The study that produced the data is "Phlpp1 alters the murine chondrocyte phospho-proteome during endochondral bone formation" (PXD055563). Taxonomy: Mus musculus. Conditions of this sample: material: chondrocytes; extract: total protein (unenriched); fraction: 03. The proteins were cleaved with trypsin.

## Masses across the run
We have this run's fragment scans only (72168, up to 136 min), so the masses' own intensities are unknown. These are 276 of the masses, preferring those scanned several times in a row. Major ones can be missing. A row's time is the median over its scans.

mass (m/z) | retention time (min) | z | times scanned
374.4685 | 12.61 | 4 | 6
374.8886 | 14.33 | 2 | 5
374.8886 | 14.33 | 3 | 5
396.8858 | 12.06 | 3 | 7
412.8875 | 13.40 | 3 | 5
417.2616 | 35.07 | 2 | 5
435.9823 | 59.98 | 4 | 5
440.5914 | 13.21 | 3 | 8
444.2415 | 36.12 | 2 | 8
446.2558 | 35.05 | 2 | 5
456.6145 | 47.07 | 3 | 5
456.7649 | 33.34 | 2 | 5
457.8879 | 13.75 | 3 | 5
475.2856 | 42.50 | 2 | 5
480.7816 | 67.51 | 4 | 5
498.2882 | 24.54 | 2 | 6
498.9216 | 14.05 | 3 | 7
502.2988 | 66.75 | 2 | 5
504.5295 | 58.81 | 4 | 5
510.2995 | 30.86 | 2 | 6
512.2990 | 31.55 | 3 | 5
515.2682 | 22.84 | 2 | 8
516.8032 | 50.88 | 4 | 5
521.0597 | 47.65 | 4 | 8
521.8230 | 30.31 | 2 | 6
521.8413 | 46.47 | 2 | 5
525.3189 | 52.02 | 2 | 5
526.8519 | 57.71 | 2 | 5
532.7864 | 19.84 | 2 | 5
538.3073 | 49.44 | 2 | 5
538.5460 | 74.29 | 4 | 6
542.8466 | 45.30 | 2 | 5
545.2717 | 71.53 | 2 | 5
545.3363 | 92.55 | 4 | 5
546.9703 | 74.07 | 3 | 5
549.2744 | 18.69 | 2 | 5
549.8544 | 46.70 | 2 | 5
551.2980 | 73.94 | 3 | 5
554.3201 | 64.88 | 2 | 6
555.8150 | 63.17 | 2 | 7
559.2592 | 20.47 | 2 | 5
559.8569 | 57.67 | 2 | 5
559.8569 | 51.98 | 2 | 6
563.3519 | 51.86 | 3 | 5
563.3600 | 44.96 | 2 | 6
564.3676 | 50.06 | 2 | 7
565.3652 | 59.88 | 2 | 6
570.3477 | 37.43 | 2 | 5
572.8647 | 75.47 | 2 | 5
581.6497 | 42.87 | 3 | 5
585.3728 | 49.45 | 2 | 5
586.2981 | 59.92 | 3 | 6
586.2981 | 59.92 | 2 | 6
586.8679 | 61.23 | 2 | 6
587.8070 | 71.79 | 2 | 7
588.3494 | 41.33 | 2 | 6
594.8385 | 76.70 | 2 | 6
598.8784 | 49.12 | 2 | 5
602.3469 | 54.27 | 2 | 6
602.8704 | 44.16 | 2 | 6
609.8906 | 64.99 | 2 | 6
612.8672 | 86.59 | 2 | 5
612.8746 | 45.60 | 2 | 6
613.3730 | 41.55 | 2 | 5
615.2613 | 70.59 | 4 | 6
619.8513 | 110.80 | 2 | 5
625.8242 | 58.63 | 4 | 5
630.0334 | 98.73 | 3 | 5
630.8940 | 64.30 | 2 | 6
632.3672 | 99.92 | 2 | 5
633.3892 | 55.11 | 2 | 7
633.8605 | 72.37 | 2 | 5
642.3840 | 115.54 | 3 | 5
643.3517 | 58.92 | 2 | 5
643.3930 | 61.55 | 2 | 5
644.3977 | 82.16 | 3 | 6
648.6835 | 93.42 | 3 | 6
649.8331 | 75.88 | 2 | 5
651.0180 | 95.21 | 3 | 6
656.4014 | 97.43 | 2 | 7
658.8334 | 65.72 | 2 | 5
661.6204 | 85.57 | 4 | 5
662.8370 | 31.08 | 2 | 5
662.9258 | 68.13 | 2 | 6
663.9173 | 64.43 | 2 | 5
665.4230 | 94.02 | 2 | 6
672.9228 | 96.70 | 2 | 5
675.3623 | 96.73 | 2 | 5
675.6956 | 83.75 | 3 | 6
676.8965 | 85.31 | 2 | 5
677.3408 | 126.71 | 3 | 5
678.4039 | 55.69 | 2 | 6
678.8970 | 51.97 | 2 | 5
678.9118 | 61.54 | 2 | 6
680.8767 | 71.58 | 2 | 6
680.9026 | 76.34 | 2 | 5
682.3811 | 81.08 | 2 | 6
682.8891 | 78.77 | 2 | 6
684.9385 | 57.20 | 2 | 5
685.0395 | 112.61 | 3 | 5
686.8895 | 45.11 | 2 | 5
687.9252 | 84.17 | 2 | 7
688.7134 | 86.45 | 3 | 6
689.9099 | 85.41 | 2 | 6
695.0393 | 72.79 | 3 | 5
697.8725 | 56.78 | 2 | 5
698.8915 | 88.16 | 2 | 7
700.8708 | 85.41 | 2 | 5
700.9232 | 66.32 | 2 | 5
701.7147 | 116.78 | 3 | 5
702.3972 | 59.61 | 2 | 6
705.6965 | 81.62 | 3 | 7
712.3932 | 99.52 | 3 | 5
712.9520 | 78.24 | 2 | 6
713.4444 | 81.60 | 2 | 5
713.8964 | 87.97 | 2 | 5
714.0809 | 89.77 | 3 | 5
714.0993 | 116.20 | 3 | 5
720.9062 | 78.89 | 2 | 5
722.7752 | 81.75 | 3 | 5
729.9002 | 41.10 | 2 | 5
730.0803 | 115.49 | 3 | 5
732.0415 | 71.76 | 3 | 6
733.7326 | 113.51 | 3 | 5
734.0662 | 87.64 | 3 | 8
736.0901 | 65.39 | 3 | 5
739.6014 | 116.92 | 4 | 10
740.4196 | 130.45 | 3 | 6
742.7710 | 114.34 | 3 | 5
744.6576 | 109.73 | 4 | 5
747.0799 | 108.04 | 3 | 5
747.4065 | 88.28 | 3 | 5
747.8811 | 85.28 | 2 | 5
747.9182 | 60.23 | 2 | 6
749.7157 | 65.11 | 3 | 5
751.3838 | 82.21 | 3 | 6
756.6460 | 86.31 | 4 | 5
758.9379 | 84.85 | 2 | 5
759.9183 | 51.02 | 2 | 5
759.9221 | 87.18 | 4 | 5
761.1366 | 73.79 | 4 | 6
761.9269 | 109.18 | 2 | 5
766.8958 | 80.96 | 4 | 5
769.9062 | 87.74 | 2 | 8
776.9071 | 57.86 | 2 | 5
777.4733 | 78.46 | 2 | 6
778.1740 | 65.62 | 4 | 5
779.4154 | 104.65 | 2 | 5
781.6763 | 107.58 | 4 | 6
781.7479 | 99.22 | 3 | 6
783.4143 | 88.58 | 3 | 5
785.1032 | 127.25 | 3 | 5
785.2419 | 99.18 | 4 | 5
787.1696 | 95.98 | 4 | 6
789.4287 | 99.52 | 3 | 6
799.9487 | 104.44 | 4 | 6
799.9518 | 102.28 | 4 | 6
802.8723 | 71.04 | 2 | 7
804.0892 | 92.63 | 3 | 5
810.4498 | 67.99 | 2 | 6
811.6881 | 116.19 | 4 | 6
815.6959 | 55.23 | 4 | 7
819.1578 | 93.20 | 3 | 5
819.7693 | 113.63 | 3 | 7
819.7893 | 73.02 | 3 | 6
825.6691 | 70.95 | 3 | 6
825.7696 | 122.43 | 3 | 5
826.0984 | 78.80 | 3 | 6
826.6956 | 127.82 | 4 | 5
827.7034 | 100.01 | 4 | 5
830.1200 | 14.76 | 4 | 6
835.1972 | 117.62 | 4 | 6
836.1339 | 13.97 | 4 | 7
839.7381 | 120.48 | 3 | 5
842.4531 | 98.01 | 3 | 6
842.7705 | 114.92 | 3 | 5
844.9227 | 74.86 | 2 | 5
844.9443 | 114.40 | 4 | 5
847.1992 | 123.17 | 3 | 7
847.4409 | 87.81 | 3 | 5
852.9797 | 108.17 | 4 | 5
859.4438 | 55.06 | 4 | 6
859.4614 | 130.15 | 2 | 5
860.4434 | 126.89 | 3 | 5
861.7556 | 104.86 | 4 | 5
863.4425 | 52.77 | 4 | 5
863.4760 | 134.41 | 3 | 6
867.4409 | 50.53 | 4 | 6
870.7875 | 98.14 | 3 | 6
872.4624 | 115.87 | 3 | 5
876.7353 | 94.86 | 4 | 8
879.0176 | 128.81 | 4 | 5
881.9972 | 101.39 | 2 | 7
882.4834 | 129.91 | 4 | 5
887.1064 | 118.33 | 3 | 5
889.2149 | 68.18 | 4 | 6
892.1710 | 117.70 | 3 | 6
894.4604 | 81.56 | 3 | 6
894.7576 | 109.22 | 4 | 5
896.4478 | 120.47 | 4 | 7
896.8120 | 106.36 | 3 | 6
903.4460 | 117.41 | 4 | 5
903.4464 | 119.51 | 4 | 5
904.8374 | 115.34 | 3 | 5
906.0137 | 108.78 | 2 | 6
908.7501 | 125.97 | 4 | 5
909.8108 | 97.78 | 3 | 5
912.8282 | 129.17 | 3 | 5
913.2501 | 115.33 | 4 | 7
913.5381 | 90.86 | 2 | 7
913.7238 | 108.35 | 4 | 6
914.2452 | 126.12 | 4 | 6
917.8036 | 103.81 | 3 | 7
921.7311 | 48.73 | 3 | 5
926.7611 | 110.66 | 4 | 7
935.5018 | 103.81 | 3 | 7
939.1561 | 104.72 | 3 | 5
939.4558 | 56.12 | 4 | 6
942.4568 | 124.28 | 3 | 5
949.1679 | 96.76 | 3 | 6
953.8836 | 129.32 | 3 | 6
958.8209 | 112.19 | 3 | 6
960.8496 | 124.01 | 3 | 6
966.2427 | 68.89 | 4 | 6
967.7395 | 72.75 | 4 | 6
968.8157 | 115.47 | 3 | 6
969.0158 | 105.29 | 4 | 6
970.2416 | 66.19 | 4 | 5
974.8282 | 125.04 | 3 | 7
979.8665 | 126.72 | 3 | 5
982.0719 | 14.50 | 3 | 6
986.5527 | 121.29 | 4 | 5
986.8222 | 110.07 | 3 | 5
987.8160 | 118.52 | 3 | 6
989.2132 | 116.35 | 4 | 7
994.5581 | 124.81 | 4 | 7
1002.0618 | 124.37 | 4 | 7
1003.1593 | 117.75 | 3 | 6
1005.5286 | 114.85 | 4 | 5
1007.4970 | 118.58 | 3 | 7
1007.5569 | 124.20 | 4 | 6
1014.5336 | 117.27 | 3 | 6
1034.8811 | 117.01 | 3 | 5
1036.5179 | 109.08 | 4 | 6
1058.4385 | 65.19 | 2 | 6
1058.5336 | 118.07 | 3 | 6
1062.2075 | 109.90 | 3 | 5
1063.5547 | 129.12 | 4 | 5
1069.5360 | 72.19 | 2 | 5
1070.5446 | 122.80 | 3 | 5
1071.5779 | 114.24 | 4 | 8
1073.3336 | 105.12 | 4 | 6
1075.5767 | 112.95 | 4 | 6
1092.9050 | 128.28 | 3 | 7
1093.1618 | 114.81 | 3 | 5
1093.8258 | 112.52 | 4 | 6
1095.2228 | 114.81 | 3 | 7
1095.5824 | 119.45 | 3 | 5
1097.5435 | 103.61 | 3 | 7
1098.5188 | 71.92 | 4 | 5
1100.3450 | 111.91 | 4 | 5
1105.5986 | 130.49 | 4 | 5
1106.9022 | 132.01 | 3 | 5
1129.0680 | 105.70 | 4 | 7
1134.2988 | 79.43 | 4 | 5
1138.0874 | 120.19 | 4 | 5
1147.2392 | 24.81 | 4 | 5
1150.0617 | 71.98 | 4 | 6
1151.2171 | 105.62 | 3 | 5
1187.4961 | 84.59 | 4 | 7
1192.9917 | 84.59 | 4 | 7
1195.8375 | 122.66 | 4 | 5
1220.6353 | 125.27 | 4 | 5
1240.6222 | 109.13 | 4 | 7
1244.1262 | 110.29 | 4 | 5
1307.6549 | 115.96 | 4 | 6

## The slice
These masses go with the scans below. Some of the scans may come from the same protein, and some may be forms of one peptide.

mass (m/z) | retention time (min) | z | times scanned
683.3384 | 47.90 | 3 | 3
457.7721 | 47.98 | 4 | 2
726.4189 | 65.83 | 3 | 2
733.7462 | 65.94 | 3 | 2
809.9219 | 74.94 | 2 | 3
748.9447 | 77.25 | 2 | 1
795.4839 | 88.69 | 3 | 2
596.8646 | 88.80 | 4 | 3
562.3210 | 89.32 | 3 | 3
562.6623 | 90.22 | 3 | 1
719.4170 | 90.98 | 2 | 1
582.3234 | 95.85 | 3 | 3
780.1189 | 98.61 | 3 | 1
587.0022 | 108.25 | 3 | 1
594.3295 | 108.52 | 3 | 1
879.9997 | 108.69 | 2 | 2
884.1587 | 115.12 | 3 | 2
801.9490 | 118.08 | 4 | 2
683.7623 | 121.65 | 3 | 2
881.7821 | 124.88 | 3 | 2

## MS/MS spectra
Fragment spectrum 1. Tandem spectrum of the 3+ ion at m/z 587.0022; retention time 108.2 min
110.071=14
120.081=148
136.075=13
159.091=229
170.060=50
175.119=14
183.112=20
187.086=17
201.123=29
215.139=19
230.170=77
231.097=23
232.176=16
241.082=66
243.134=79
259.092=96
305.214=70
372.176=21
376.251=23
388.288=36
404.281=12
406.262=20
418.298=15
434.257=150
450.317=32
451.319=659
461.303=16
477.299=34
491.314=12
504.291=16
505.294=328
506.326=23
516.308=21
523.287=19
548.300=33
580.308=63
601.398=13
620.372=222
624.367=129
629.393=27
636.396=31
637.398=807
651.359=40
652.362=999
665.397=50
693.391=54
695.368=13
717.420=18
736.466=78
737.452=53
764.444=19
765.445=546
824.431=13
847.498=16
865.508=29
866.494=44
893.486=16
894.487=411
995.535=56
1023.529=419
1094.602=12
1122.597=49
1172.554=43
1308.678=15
Ion assignments:
451.319: y1
637.398: y2
736.466: y3
865.508: y4
434.257: b1
505.294: b2
652.362: b3
765.445: b4
894.487: b5
1023.529: b6
1122.597: b7
1308.678: b8
620.372: y2-NH3
847.498: y4-H2O
406.262: a1
477.299: a2
624.367: a3
737.452: a4
866.494: a5
995.535: a6
1094.602: a7
215.139: LE-CO internal
231.097: EE-CO internal
241.082: EE-H2O internal
243.134: LE internal
259.092: EE internal
372.176: LEE internal
120.081: imm. F
159.091: imm. W
305.214: whole tag
Putative peptide: (tmtpro)-EAFLEEVWK(tmtpro)
Confidence: confident, 99%
From: Valine--tRNA ligase (Vars1, Q9Z1Q9)

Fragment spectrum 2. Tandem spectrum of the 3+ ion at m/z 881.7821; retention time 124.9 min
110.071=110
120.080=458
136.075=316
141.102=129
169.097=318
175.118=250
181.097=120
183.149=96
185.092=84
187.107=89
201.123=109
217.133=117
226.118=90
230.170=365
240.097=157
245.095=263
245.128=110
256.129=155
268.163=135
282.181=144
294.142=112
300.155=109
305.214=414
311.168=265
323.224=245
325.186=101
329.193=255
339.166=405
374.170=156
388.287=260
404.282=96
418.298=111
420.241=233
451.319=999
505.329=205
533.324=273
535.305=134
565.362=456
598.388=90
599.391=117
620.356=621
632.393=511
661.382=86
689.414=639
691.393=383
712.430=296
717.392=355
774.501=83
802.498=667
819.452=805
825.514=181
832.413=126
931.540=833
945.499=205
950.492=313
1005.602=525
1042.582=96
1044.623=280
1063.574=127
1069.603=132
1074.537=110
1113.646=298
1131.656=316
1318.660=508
Ion assignments:
175.118: y1
329.193: y3
717.392: y7
832.413: y8
945.499: y9
1074.537: y10
1318.660: y12
505.329: b2
620.356: b3
691.393: b4
819.452: b5
950.492: b6
1063.574: b7
256.129: TPG internal
300.155: LDA internal
374.170: PFE internal
120.080: imm. F
305.214: whole tag
Putative peptide: (tmtpro)-SLDAQMLFDPFELDTSVTPGR
Confidence: confident, 99%
From: Periodic tryptophan protein 2 homolog (Pwp2, Q8BU03)

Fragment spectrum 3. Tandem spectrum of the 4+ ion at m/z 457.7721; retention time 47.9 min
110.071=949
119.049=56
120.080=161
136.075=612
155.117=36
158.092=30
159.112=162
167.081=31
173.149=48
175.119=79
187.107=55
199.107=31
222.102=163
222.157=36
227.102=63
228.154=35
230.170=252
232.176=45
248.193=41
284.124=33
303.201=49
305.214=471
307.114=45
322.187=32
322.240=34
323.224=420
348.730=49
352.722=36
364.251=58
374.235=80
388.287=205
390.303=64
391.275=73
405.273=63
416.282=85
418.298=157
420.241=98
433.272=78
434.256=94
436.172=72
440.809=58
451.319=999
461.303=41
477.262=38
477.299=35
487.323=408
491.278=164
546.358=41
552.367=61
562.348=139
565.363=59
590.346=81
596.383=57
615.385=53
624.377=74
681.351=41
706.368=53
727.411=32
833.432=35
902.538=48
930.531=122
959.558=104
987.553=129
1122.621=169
Ion assignments: none
Putative peptide: unidentified

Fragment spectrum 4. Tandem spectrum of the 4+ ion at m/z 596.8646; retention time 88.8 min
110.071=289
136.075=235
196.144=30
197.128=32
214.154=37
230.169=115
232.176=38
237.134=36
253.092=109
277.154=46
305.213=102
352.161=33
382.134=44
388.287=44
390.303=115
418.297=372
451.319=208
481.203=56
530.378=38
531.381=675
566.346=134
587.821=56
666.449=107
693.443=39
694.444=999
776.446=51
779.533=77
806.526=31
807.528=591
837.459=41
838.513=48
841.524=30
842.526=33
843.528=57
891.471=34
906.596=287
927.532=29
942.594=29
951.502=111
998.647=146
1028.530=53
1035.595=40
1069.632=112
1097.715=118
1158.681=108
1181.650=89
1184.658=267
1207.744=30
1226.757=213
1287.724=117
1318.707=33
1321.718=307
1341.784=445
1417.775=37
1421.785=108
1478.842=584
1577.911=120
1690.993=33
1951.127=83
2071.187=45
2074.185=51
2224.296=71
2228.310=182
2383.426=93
Ion assignments:
451.319: y1
566.346: y2
998.647: y3
1097.715: y4
1226.757: y5
1341.784: y6
1478.842: y7
1577.911: y8
1690.993: y9
927.532: y10(2+)
418.297: b1
531.381: b2
694.444: b3
807.528: b4
906.596: b5
1158.681: b7
1287.724: b8
390.303: a1
666.449: a3
779.533: a4
237.134: VH internal
253.092: HD internal
277.154: IY internal
352.161: VHD internal
382.134: HDE internal
481.203: VHDE internal
776.446: DEVK(tmtpro) internal
110.071: imm. H
136.075: imm. Y
305.213: whole tag
Putative peptide: (tmtpro)-IIYIVHDEVK(tmtpro)DK(tmtpro)
Confidence: confident, 99%
From: Proteasome subunit alpha type-3 (Psma3, O70435)

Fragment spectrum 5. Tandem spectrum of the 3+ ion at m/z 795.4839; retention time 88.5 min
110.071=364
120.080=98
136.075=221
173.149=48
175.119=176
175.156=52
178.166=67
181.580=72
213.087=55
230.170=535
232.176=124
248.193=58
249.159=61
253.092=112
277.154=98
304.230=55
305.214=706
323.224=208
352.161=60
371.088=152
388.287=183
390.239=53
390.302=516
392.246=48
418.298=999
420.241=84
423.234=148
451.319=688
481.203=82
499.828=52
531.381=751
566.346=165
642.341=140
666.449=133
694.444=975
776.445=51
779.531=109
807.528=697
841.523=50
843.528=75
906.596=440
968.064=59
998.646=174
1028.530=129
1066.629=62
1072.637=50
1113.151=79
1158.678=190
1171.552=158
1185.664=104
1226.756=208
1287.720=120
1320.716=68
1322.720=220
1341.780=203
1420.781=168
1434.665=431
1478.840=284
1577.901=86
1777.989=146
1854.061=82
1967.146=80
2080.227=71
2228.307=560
Same neutral mass as scan 4, in a different charge state and at about the same time. Shared peaks include that scan's b8, y1, y2, y3, y5, y6, y7 and y8.
Ion assignments:
451.319: y1
566.346: y2
998.646: y3
499.828: y3(2+)
1226.756: y5
1341.780: y6
1478.840: y7
1577.901: y8
1854.061: y10
1967.146: y11
418.298: b1
531.381: b2
694.444: b3
807.528: b4
906.596: b5
1158.678: b7
1287.720: b8
390.302: a1
666.449: a3
779.531: a4
249.159: IY-CO internal
253.092: HD internal
277.154: IY internal
352.161: VHD internal
390.239: IYI internal
481.203: VHDE internal
776.445: DEVK(tmtpro) internal
110.071: imm. H
136.075: imm. Y
305.214: whole tag
Putative peptide: (tmtpro)-IIYIVHDEVK(tmtpro)DK(tmtpro)
Confidence: confident, 99%
From: Proteasome subunit alpha type-3 (Psma3, O70435)

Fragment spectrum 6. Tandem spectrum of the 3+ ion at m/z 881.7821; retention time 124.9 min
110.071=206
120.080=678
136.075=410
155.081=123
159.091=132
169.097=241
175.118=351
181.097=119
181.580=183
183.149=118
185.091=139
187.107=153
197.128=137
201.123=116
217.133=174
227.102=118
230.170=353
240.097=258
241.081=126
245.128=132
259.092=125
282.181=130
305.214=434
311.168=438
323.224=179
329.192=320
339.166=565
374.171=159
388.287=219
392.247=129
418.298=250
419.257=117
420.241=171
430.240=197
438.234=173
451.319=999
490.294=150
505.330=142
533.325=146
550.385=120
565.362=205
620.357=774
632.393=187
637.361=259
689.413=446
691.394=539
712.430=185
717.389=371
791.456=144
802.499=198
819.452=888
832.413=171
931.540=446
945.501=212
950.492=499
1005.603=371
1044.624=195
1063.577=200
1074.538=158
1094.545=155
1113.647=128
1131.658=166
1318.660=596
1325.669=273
Same precursor as scan 2 and at about the same time. Recurring here: that scan's b7, y1, y3, y7, y8, y9, y10 and y12.
Ion assignments:
175.118: y1
329.192: y3
430.240: y4
717.389: y7
832.413: y8
945.501: y9
1074.538: y10
1318.660: y12
392.247: b1
505.330: b2
620.357: b3
691.394: b4
819.452: b5
950.492: b6
1063.577: b7
1325.669: b9
791.456: a5
374.171: PFE internal
120.080: imm. F
305.214: whole tag
Putative peptide: (tmtpro)-SLDAQMLFDPFELDTSVTPGR
Confidence: confident, 99%
From: Periodic tryptophan protein 2 homolog (Pwp2, Q8BU03)

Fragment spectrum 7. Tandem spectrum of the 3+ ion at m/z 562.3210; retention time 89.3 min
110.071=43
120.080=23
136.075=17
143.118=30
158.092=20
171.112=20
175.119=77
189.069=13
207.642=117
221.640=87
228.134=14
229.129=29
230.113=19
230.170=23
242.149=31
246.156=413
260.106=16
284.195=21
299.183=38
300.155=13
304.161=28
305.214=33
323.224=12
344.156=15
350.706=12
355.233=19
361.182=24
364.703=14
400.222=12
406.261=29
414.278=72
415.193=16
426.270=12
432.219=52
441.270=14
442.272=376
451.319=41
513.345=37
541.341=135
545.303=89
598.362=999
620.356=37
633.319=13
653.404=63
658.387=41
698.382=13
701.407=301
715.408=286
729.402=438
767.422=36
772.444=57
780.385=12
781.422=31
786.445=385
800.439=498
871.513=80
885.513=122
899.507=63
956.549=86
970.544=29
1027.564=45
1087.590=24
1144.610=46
Ion assignments:
175.119: y1
246.156: y2
361.182: y3
432.219: y4
545.303: y5
658.387: y6
715.408: y7
786.445: y8
885.513: y9
956.549: y10
1087.590: y11
1144.610: y12
442.272: b1
221.640: b1(2+)
541.341: b2
598.362: b3
729.402: b4
800.439: b5
899.507: b6
970.544: b7
1027.564: b8
158.092: y1-NH3
229.129: y2-NH3
344.156: y3-NH3
415.193: y4-NH3
698.382: y7-NH3
414.278: a1
513.345: a2
701.407: a4
772.444: a5
871.513: a6
143.118: AV-CO internal
171.112: AV internal
189.069: GM internal
228.134: VAG internal
242.149: AVA internal
260.106: GMA internal
284.195: GLL internal
300.155: LAD internal
355.233: AGLL internal
110.071: imm. H
305.214: whole tag
Putative peptide: (tmtpro)-HVGMAVAGLLADAR
Confidence: confident, 99%
From: Proteasome subunit alpha type-3 (Psma3, O70435)
Further peaks fit a co-eluting peptide: (tmtpro)-TVDFHFLTDER, charge 3, m/z 561.96; its peaks: y2 304.161, b3 620.356, y5 633.319, b4 767.422, y6 780.385

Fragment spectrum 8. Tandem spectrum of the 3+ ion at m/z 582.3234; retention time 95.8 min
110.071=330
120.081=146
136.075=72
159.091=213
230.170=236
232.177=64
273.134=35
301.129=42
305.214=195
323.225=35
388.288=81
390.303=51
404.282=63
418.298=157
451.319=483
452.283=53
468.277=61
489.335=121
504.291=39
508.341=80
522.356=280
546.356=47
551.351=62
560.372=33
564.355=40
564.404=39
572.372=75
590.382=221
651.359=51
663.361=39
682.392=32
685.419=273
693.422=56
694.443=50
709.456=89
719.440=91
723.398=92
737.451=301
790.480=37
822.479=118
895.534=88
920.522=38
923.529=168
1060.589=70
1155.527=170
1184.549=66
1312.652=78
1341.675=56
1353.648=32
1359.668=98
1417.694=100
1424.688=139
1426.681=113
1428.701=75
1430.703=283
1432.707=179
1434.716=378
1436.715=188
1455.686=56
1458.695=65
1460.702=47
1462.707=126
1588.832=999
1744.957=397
Ion assignments: none
Putative peptide: unassigned

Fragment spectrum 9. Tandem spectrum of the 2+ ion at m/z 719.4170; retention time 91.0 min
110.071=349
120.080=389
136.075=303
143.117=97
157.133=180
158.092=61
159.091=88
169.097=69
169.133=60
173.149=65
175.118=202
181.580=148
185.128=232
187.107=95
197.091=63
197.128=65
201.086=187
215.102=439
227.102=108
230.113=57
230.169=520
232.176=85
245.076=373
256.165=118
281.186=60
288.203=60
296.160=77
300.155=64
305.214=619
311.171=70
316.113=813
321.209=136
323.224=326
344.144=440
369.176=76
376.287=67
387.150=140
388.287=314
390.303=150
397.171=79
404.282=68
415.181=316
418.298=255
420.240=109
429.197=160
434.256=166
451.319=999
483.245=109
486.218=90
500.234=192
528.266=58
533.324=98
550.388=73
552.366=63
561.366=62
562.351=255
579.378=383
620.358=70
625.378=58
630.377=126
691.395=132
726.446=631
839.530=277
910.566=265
Ion assignments:
451.319: y1
579.378: y2
726.446: y3
839.530: y4
910.566: y5
215.102: b2
344.144: b3
415.181: b4
528.266: b5
561.366: y2-H2O
562.351: y2-NH3
197.091: b2-H2O
397.171: b4-H2O
187.107: a2
256.165: AIA internal
316.113: DEA internal
429.197: DEAI internal
120.080: imm. F
305.214: whole tag
Putative peptide: VDEAIALFQK(tmtpro)
Confidence: confident, 99%
From: Valine--tRNA ligase (Vars1, Q9Z1Q9)

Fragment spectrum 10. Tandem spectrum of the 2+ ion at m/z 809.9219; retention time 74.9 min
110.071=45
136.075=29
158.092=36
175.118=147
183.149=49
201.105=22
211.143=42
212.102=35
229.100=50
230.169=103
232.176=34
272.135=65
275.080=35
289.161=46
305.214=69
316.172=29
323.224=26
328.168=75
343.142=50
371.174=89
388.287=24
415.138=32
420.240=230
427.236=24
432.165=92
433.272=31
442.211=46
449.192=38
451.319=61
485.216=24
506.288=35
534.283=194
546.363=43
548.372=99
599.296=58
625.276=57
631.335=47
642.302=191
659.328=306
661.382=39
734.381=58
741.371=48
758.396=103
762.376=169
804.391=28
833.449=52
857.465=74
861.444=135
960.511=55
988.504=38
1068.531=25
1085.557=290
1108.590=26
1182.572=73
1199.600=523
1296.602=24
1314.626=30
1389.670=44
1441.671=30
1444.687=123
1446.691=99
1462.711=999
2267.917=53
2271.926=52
Ion assignments:
175.118: y1
289.161: y2
449.192: y3
659.328: y5
758.396: y6
857.465: y7
988.504: y8
1085.557: y9
1199.600: y10
420.240: b1
534.283: b2
631.335: b3
762.376: b4
861.444: b5
960.511: b6
158.092: y1-NH3
272.135: y2-NH3
432.165: y3-NH3
642.302: y5-NH3
741.371: y6-NH3
1068.531: y9-NH3
1182.572: y10-NH3
506.288: a2
734.381: a4
833.449: a5
183.149: PL-CO internal
201.105: PM-CO internal
211.143: PL internal
212.102: NP internal
229.100: PM internal
275.080: C(cam)N internal
328.168: PMV internal
343.142: NPM internal
371.174: PLC(cam) internal
427.236: PMVV internal
442.211: NPMV internal
485.216: PLC(cam)N internal
305.214: whole tag
Putative peptide: (tmtpro)-DNPMVVPLC(cam)NR
Confidence: confident, 99%
From: Valine--tRNA ligase (Vars1, Q9Z1Q9)

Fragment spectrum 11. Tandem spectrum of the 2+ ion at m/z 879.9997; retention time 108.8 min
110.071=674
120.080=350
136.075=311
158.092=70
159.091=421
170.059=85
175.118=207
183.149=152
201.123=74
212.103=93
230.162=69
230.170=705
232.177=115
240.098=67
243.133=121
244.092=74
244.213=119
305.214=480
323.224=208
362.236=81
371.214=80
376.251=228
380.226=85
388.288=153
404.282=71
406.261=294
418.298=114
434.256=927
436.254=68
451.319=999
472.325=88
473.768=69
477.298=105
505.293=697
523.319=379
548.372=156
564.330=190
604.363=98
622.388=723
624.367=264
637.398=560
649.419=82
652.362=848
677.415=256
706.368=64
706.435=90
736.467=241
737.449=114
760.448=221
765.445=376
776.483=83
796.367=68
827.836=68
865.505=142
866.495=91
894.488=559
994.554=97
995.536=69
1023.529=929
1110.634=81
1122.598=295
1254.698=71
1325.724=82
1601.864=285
Same neutral mass as scan 1, at another charge. Recurring here: that scan's b4, b5, b6, b7, y1, y2, y3 and y4.
Ion assignments:
451.319: y1
637.398: y2
736.467: y3
865.505: y4
994.554: y5
1254.698: y7
434.256: b1
505.293: b2
652.362: b3
765.445: b4
894.488: b5
1023.529: b6
1122.598: b7
406.261: a1
477.298: a2
624.367: a3
737.449: a4
866.495: a5
995.536: a6
243.133: LE internal
120.080: imm. F
159.091: imm. W
305.214: whole tag
Putative peptide: (tmtpro)-EAFLEEVWK(tmtpro)
Confidence: confident, 99%
From: Valine--tRNA ligase (Vars1, Q9Z1Q9)

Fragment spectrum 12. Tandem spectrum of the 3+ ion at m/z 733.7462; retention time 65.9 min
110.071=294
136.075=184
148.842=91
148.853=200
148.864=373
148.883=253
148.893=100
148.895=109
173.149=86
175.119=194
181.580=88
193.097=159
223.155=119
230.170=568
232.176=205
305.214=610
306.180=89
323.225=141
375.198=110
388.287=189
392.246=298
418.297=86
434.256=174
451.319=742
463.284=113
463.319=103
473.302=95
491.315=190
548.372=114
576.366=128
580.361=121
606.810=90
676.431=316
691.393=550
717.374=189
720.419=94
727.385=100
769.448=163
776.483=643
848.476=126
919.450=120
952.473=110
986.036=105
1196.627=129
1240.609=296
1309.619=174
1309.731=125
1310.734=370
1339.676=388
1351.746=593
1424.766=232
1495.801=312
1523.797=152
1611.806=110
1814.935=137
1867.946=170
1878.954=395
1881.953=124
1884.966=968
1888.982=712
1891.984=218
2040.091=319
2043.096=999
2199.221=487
Ion assignments:
451.319: y1
676.431: y3
1351.746: y10
392.246: b1
491.315: b2
720.419: b4
848.476: b5
1240.609: b9
1339.676: b10
1523.797: b12
473.302: b2-H2O
463.319: a2
1495.801: a12
2199.221: p
305.214: whole tag
Putative peptide: (tmtpro)-SVTQQPGSEVIAPQK(tmtpro) with a sodium ion in place of a proton (+21.982 Da) (unlocalised)
Confidence: fairly confident, 90%
From: Valine--tRNA ligase (Vars1, Q9Z1Q9)

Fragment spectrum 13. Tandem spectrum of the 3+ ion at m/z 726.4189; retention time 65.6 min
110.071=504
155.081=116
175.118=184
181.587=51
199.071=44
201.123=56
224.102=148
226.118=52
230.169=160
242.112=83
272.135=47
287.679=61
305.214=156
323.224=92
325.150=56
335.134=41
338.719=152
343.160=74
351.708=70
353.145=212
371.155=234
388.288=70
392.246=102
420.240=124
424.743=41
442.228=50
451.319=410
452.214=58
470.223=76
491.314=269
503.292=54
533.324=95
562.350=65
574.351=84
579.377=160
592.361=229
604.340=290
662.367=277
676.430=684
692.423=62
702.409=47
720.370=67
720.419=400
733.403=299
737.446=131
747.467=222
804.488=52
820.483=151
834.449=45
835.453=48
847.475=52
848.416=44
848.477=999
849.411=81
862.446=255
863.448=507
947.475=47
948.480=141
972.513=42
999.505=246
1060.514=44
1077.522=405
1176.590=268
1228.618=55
Against scan 12, this peptide measures about 21.98 Da lighter. The peaks in common include that scan's b1, b2, b4, b5, y1 and y3.
Ion assignments:
451.319: y1
579.377: y2
676.430: y3
338.719: y3(2+)
747.467: y4
392.246: b1
491.314: b2
592.361: b3
720.419: b4
848.477: b5
562.350: y2-NH3
835.453: y13-NH3(2+)
574.351: b3-H2O
702.409: b4-H2O
692.423: a4
820.483: a5
224.102: PGS-H2O internal
242.112: PGS internal
371.155: PGSE internal
470.223: PGSEV internal
305.214: whole tag
Putative peptide: (tmtpro)-SVTQQPGSEVIAPQK(tmtpro)
Confidence: confident, 99%
From: Valine--tRNA ligase (Vars1, Q9Z1Q9)

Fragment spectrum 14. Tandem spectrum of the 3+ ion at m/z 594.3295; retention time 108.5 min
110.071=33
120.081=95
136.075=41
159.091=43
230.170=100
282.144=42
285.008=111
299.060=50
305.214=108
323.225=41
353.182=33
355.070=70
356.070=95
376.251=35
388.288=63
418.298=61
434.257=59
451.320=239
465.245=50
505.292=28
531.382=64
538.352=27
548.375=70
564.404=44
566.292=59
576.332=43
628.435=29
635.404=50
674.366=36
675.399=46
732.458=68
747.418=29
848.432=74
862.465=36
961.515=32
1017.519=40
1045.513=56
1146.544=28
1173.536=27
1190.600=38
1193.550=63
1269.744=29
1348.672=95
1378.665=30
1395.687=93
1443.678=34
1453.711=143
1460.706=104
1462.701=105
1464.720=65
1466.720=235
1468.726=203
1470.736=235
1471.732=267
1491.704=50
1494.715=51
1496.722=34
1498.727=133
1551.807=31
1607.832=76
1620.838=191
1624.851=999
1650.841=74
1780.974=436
Ion assignments:
451.320: y1
674.366: y8(2+)
434.257: b1
505.292: b2
1045.513: b6
1017.519: a6
1780.974: p
120.081: imm. F
159.091: imm. W
305.214: whole tag
Putative peptide: (tmtpro)-EAFLEEVWK(tmtpro) with a sodium ion in place of a proton (+21.982 Da) (unlocalised)
Confidence: doubtful, 30%
Not ruled out: (tmtpro)-EQQGDARGSPK(tmtpro) (doubtful, 5%); something else (leaning, 65%)
From: Valine--tRNA ligase (Vars1, Q9Z1Q9), if the peptide is right

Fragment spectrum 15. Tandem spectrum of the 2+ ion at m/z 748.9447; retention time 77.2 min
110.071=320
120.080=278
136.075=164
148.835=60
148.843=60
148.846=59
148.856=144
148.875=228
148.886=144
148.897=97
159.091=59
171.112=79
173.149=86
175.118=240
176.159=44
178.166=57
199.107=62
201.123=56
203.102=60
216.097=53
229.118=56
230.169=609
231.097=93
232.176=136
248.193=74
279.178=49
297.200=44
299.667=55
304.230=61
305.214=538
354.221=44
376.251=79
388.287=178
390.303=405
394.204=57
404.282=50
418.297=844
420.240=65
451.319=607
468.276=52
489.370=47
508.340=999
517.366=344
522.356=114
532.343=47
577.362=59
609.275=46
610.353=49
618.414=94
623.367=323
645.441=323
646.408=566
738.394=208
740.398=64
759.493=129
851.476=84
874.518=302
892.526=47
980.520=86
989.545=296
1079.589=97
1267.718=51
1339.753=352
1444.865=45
Ion assignments:
451.319: y1
508.340: y2
623.367: y3
1079.589: y6
418.297: b1
874.518: b4
989.545: b5
390.303: a1
110.071: imm. H
136.075: imm. Y
305.214: whole tag
Putative peptide: (tmtpro)-IYHRDGK(tmtpro)
Confidence: leaning, 75%
Not ruled out: something else (doubtful, 25%)
From: Phosphatidylinositol 3-kinase regulatory subunit gamma (Pik3r3, Q64143), if the peptide is right

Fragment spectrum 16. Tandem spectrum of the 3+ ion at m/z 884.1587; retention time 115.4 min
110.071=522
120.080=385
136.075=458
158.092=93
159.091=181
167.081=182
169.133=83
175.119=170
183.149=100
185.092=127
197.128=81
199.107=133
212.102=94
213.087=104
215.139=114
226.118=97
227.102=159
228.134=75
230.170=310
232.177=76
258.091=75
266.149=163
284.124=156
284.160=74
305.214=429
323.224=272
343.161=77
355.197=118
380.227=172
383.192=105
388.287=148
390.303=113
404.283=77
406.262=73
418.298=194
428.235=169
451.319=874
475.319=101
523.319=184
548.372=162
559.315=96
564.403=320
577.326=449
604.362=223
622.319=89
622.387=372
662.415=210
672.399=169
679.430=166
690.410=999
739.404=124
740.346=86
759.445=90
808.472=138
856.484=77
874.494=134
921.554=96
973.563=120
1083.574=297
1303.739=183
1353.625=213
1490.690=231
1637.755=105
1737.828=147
Ion assignments:
451.319: y1
564.403: y2
679.430: y3
808.472: y4
921.554: y5
1303.739: y9
577.326: b3
690.410: b4
874.494: b6
973.563: b7
559.315: b3-H2O
672.399: b4-H2O
856.484: b6-H2O
662.415: a4
266.149: PSV-H2O internal
284.124: PEG internal
284.160: PSV internal
383.192: VPEG internal
305.214: whole tag
Putative peptide: (tmtpro)-GQSLPSVMGSVPEGVLEDIK(tmtpro)
Confidence: confident, 99%
From: Actin-related protein 10 (Actr10, Q9QZB7)

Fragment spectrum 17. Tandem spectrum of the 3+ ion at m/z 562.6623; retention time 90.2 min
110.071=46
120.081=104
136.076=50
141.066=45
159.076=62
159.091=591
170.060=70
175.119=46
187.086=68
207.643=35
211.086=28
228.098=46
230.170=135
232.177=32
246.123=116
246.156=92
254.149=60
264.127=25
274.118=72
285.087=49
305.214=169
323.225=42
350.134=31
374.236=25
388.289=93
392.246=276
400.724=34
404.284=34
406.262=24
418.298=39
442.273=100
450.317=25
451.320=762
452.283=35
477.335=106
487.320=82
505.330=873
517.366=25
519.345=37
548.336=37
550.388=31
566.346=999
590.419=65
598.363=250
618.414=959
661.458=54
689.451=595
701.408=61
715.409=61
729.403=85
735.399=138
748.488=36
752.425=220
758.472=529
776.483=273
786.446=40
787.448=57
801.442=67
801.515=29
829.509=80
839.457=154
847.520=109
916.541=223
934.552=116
Ion assignments:
451.320: y1
566.346: y2
752.425: y3
839.457: y4
392.246: b1
505.330: b2
618.414: b3
689.451: b4
776.483: b5
847.520: b6
934.552: b7
548.336: y2-H2O
735.399: y3-NH3
487.320: b2-H2O
758.472: b5-H2O
829.509: b6-H2O
916.541: b7-H2O
477.335: a2
590.419: a3
661.458: a4
748.488: a5
141.066: AS-H2O internal
159.076: AS internal
246.123: SW-CO internal
274.118: SW internal
159.091: imm. W
305.214: whole tag
Putative peptide: (tmtpro)-SILASASWDK(tmtpro)
Confidence: confident, 99%
From: Periodic tryptophan protein 2 homolog (Pwp2, Q8BU03)
Further peaks fit a co-eluting peptide: (tmtpro)-HVGMAVAGLLADAR, charge 3, m/z 562.32; its peaks: y1 175.119, y2 246.156, b3 598.363, y7 715.409, b4 729.403, y8 786.446

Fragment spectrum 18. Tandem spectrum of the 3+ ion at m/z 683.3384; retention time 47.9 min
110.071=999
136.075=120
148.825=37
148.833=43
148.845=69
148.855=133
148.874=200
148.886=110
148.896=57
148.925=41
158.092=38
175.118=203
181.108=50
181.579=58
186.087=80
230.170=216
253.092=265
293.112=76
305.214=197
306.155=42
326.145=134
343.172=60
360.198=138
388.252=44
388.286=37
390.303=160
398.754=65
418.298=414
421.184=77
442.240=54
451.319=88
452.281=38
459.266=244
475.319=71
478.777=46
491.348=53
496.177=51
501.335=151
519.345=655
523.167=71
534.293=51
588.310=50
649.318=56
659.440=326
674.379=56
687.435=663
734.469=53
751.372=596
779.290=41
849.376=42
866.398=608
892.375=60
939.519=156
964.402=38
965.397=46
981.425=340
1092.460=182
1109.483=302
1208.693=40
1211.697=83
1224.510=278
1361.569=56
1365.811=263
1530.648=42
Ion assignments:
175.118: y1
360.198: y3
459.266: y4
588.310: y5
751.372: y6
866.398: y7
981.425: y8
1109.483: y9
1224.510: y10
1361.569: y11
418.298: b1
519.345: b2
687.435: b4
939.519: b6
534.293: b7(2+)
649.318: b9(2+)
158.092: y1-NH3
343.172: y3-NH3
442.240: y4-NH3
849.376: y7-NH3
964.402: y8-NH3
1092.460: y9-NH3
501.335: b2-H2O
390.303: a1
491.348: a2
659.440: a4
186.087: GQ internal
253.092: HD internal
293.112: YE internal
306.155: PAH internal
421.184: PAHD internal
496.177: HDQN(deam) internal
523.167: N(deam)DYE internal
110.071: imm. H
136.075: imm. Y
305.214: whole tag
965.397: y8-NH3 M+1
Putative peptide: (tmtpro)-ITPAHDQN(deam)DYEVGQR
Confidence: confident, 99%
From: Valine--tRNA ligase (Vars1, Q9Z1Q9)

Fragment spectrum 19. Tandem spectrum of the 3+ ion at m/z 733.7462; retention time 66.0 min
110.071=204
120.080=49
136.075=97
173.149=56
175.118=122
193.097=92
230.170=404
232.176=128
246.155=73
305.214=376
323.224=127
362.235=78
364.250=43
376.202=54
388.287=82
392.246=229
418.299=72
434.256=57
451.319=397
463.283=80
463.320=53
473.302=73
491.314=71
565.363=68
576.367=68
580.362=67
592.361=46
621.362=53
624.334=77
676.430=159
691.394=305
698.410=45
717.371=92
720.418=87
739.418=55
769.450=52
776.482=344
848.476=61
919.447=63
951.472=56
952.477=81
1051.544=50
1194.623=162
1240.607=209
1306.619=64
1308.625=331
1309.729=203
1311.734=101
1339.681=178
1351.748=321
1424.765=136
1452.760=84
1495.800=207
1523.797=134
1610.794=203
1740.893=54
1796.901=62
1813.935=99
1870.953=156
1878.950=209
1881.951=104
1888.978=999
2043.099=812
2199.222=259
Same precursor as scan 12 and at about the same time. Shared peaks include that scan's b4, b5, b9, b10, b12, y1, y3 and y10.
Ion assignments:
451.319: y1
676.430: y3
1351.748: y10
392.246: b1
491.314: b2
592.361: b3
720.418: b4
848.476: b5
1240.607: b9
1339.681: b10
1452.760: b11
1523.797: b12
473.302: b2-H2O
364.250: a1
463.320: a2
1424.765: a11
1495.800: a12
2199.222: p
305.214: whole tag
Putative peptide: (tmtpro)-SVTQQPGSEVIAPQK(tmtpro) with a sodium ion in place of a proton (+21.982 Da); the site is not settled
Confidence: fairly confident, 90%
From: Valine--tRNA ligase (Vars1, Q9Z1Q9)

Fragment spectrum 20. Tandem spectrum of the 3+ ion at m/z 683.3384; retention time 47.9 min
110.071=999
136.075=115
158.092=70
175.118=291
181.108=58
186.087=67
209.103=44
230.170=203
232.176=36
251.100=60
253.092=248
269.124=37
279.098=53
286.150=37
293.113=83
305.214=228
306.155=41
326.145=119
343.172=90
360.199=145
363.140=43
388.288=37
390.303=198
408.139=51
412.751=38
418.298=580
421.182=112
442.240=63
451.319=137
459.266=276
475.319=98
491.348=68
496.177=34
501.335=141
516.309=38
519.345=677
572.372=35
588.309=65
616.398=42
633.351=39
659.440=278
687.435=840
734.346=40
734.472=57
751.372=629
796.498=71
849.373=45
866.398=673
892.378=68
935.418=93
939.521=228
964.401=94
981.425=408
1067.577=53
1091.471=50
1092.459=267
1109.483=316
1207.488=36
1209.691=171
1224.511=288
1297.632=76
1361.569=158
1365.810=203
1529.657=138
Same precursor as scan 18 and at about the same time. Recurring here: that scan's y4, y5, y6, y7, y8, y9, y10 and y11.
Ion assignments:
175.118: y1
360.199: y3
459.266: y4
588.309: y5
751.372: y6
866.398: y7
981.425: y8
1109.483: y9
1224.511: y10
1361.569: y11
1529.657: y13
418.298: b1
519.345: b2
616.398: b3
687.435: b4
412.751: b5(2+)
939.521: b6
1067.577: b7
1297.632: b9
158.092: y1-NH3
286.150: y2-NH3
343.172: y3-NH3
442.240: y4-NH3
734.346: y6-NH3
849.373: y7-NH3
964.401: y8-NH3
1091.471: y9-H2O
1092.459: y9-NH3
1207.488: y10-NH3
501.335: b2-H2O
390.303: a1
491.348: a2
659.440: a4
181.108: AH-CO internal
186.087: GQ internal
209.103: AH internal
251.100: DY-CO internal
253.092: HD internal
279.098: DY internal
293.113: YE internal
306.155: PAH internal
408.139: DYE internal
421.182: PAHD internal
496.177: HDQN(deam) internal
110.071: imm. H
136.075: imm. Y
305.214: whole tag
Putative peptide: (tmtpro)-ITPAHDQN(deam)DYEVGQR
Confidence: confident, 99%
From: Valine--tRNA ligase (Vars1, Q9Z1Q9)

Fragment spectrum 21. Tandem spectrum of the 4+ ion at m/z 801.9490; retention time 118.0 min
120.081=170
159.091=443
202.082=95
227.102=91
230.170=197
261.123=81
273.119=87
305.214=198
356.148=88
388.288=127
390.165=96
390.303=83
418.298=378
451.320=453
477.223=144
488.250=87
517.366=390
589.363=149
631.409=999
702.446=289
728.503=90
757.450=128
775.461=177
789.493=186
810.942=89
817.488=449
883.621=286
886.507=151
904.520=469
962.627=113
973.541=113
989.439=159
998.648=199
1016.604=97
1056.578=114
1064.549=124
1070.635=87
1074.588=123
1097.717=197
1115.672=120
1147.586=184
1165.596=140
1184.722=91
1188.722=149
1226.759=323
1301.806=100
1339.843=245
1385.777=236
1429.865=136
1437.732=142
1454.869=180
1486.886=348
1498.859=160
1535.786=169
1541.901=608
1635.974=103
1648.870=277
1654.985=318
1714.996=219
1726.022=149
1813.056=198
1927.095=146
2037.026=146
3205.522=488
Ion assignments:
451.320: y1
883.621: y2
998.648: y3
1097.717: y4
1226.759: y5
1339.843: y6
1454.869: y7
1541.901: y8
1654.985: y9
1726.022: y10
1813.056: y11
1927.095: y12
418.298: b1
517.366: b2
631.409: b3
817.488: b4
904.520: b5
1064.549: b6
1165.596: b7
886.507: b5-H2O
1147.586: b7-H2O
390.303: a1
789.493: a4
202.082: NS internal
273.119: NSA internal
159.091: imm. W
305.214: whole tag
Putative peptide: (tmtpro)-LVNWSC(cam)TLNSAISDIEVDK(tmtpro)K(tmtpro)
Confidence: confident, 99%
From: Valine--tRNA ligase (Vars1, Q9Z1Q9)

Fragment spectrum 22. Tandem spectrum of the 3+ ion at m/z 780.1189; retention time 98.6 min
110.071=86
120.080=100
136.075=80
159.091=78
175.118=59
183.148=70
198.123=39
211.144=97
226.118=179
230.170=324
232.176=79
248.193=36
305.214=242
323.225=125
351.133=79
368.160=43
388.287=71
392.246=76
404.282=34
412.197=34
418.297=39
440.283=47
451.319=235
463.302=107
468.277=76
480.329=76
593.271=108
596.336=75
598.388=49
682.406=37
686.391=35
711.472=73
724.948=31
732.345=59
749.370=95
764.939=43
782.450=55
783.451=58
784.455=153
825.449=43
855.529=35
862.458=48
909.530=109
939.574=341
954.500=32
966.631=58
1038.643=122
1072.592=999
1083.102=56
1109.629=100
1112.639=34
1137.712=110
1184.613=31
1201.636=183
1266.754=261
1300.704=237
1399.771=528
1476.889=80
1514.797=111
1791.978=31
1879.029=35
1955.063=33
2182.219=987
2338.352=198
Ion assignments:
368.160: y2
593.271: y4
749.370: y5
862.458: y6
1072.592: y8
1201.636: y9
1300.704: y10
1399.771: y11
1514.797: y12
392.246: b1
939.574: b3
1038.643: b4
1137.712: b5
1266.754: b6
682.406: b7(2+)
1476.889: b8
732.345: y5-NH3
1184.613: y9-NH3
2338.352: p
183.148: PL-CO internal
198.123: PQ-CO internal
211.144: PL internal
226.118: PQ internal
412.197: PQW internal
480.329: PLLR internal
136.075: imm. Y
159.091: imm. W
305.214: whole tag
Putative peptide: (tmtpro)-SK(tmtpro)DVVEPLLRPQWY
Confidence: confident, 99%
From: Valine--tRNA ligase (Vars1, Q9Z1Q9)

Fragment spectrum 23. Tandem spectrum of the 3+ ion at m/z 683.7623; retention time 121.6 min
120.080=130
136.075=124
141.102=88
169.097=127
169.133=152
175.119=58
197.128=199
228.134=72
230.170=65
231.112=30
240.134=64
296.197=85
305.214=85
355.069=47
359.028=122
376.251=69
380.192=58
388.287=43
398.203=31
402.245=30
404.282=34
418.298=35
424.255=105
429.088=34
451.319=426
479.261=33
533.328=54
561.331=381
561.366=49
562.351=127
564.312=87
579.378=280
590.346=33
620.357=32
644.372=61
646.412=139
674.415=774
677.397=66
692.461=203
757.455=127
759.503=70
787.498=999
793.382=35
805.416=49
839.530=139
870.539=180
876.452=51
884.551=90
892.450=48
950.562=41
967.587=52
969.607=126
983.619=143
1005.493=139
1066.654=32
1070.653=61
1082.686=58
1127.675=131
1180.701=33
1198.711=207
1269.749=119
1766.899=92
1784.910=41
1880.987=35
Ion assignments:
451.319: y1
579.378: y2
692.461: y3
839.530: y4
967.587: y5
1066.654: y6
376.251: b1
561.331: b3
674.415: b4
787.498: b5
884.551: b6
983.619: b7
1082.686: b8
561.366: y2-H2O
562.351: y2-NH3
950.562: y5-NH3
759.503: a5
169.133: PV-CO internal
197.128: PV internal
228.134: VQ internal
296.197: PVV internal
424.255: PVVQ internal
120.080: imm. F
305.214: whole tag
Putative peptide: (tmtpro)-AGQLLPVVQFLQK(tmtpro)
Confidence: confident, 99%
From: Periodic tryptophan protein 2 homolog (Pwp2, Q8BU03)

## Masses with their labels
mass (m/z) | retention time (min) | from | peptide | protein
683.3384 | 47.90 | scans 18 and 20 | (tmtpro)-ITPAHDQN(deam)DYEVGQR | Vars1
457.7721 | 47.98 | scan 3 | unlabelled | -
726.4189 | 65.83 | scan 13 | (tmtpro)-SVTQQPGSEVIAPQK(tmtpro) | Vars1
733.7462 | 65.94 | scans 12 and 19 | (tmtpro)-SVTQQPGSEVIAPQK(tmtpro) with a sodium ion in place of a proton (+21.982 Da) (unlocalised) | Vars1
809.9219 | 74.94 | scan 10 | (tmtpro)-DNPMVVPLC(cam)NR | Vars1
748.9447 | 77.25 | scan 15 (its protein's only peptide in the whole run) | (tmtpro)-IYHRDGK(tmtpro) (uncertain) | Pik3r3, if the peptide is right (rests on one peptide)
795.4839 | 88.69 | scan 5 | (tmtpro)-IIYIVHDEVK(tmtpro)DK(tmtpro) | Psma3
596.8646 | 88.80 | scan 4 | (tmtpro)-IIYIVHDEVK(tmtpro)DK(tmtpro) | Psma3
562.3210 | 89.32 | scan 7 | (tmtpro)-HVGMAVAGLLADAR | Psma3
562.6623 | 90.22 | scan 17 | (tmtpro)-SILASASWDK(tmtpro) | Pwp2
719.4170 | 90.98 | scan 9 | VDEAIALFQK(tmtpro) | Vars1
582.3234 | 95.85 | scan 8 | unlabelled | -
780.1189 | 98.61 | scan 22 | (tmtpro)-SK(tmtpro)DVVEPLLRPQWY | Vars1
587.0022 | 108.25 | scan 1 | (tmtpro)-EAFLEEVWK(tmtpro) | Vars1
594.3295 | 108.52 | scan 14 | (tmtpro)-EAFLEEVWK(tmtpro) and a sodium ion in place of a proton (+21.982 Da), position not fixed by the fragments (only a guess) | Vars1, if the peptide is right
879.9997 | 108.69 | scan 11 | (tmtpro)-EAFLEEVWK(tmtpro) | Vars1
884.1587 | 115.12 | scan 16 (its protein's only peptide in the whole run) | (tmtpro)-GQSLPSVMGSVPEGVLEDIK(tmtpro) | Actr10 (rests on one peptide)
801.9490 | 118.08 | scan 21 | (tmtpro)-LVNWSC(cam)TLNSAISDIEVDK(tmtpro)K(tmtpro) | Vars1
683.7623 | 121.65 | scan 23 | (tmtpro)-AGQLLPVVQFLQK(tmtpro) | Pwp2
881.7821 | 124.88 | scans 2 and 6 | (tmtpro)-SLDAQMLFDPFELDTSVTPGR | Pwp2

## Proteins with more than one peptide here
- Scans 1, 9, 10, 11, 12, 13, 18, 19, 20, 21 and 22: 7 peptides of Valine--tRNA ligase (Vars1, Q9Z1Q9). These scans cover residues 215-229, 409-417, 473-492, 591-605, 654-678 and 1252-1261 of its 1263 residues. Scan 14 may belong here too.
- Scans 2, 6, 17 and 23: 3 peptides of Periodic tryptophan protein 2 homolog (Pwp2, Q8BU03). These scans cover residues 514-523, 729-749 and 838-850 of its 919 residues.
- Scans 4, 5 and 7: 2 peptides of Proteasome subunit alpha type-3 (Psma3, O70435). These scans cover residues 73-86 and 197-208 of its 255 residues.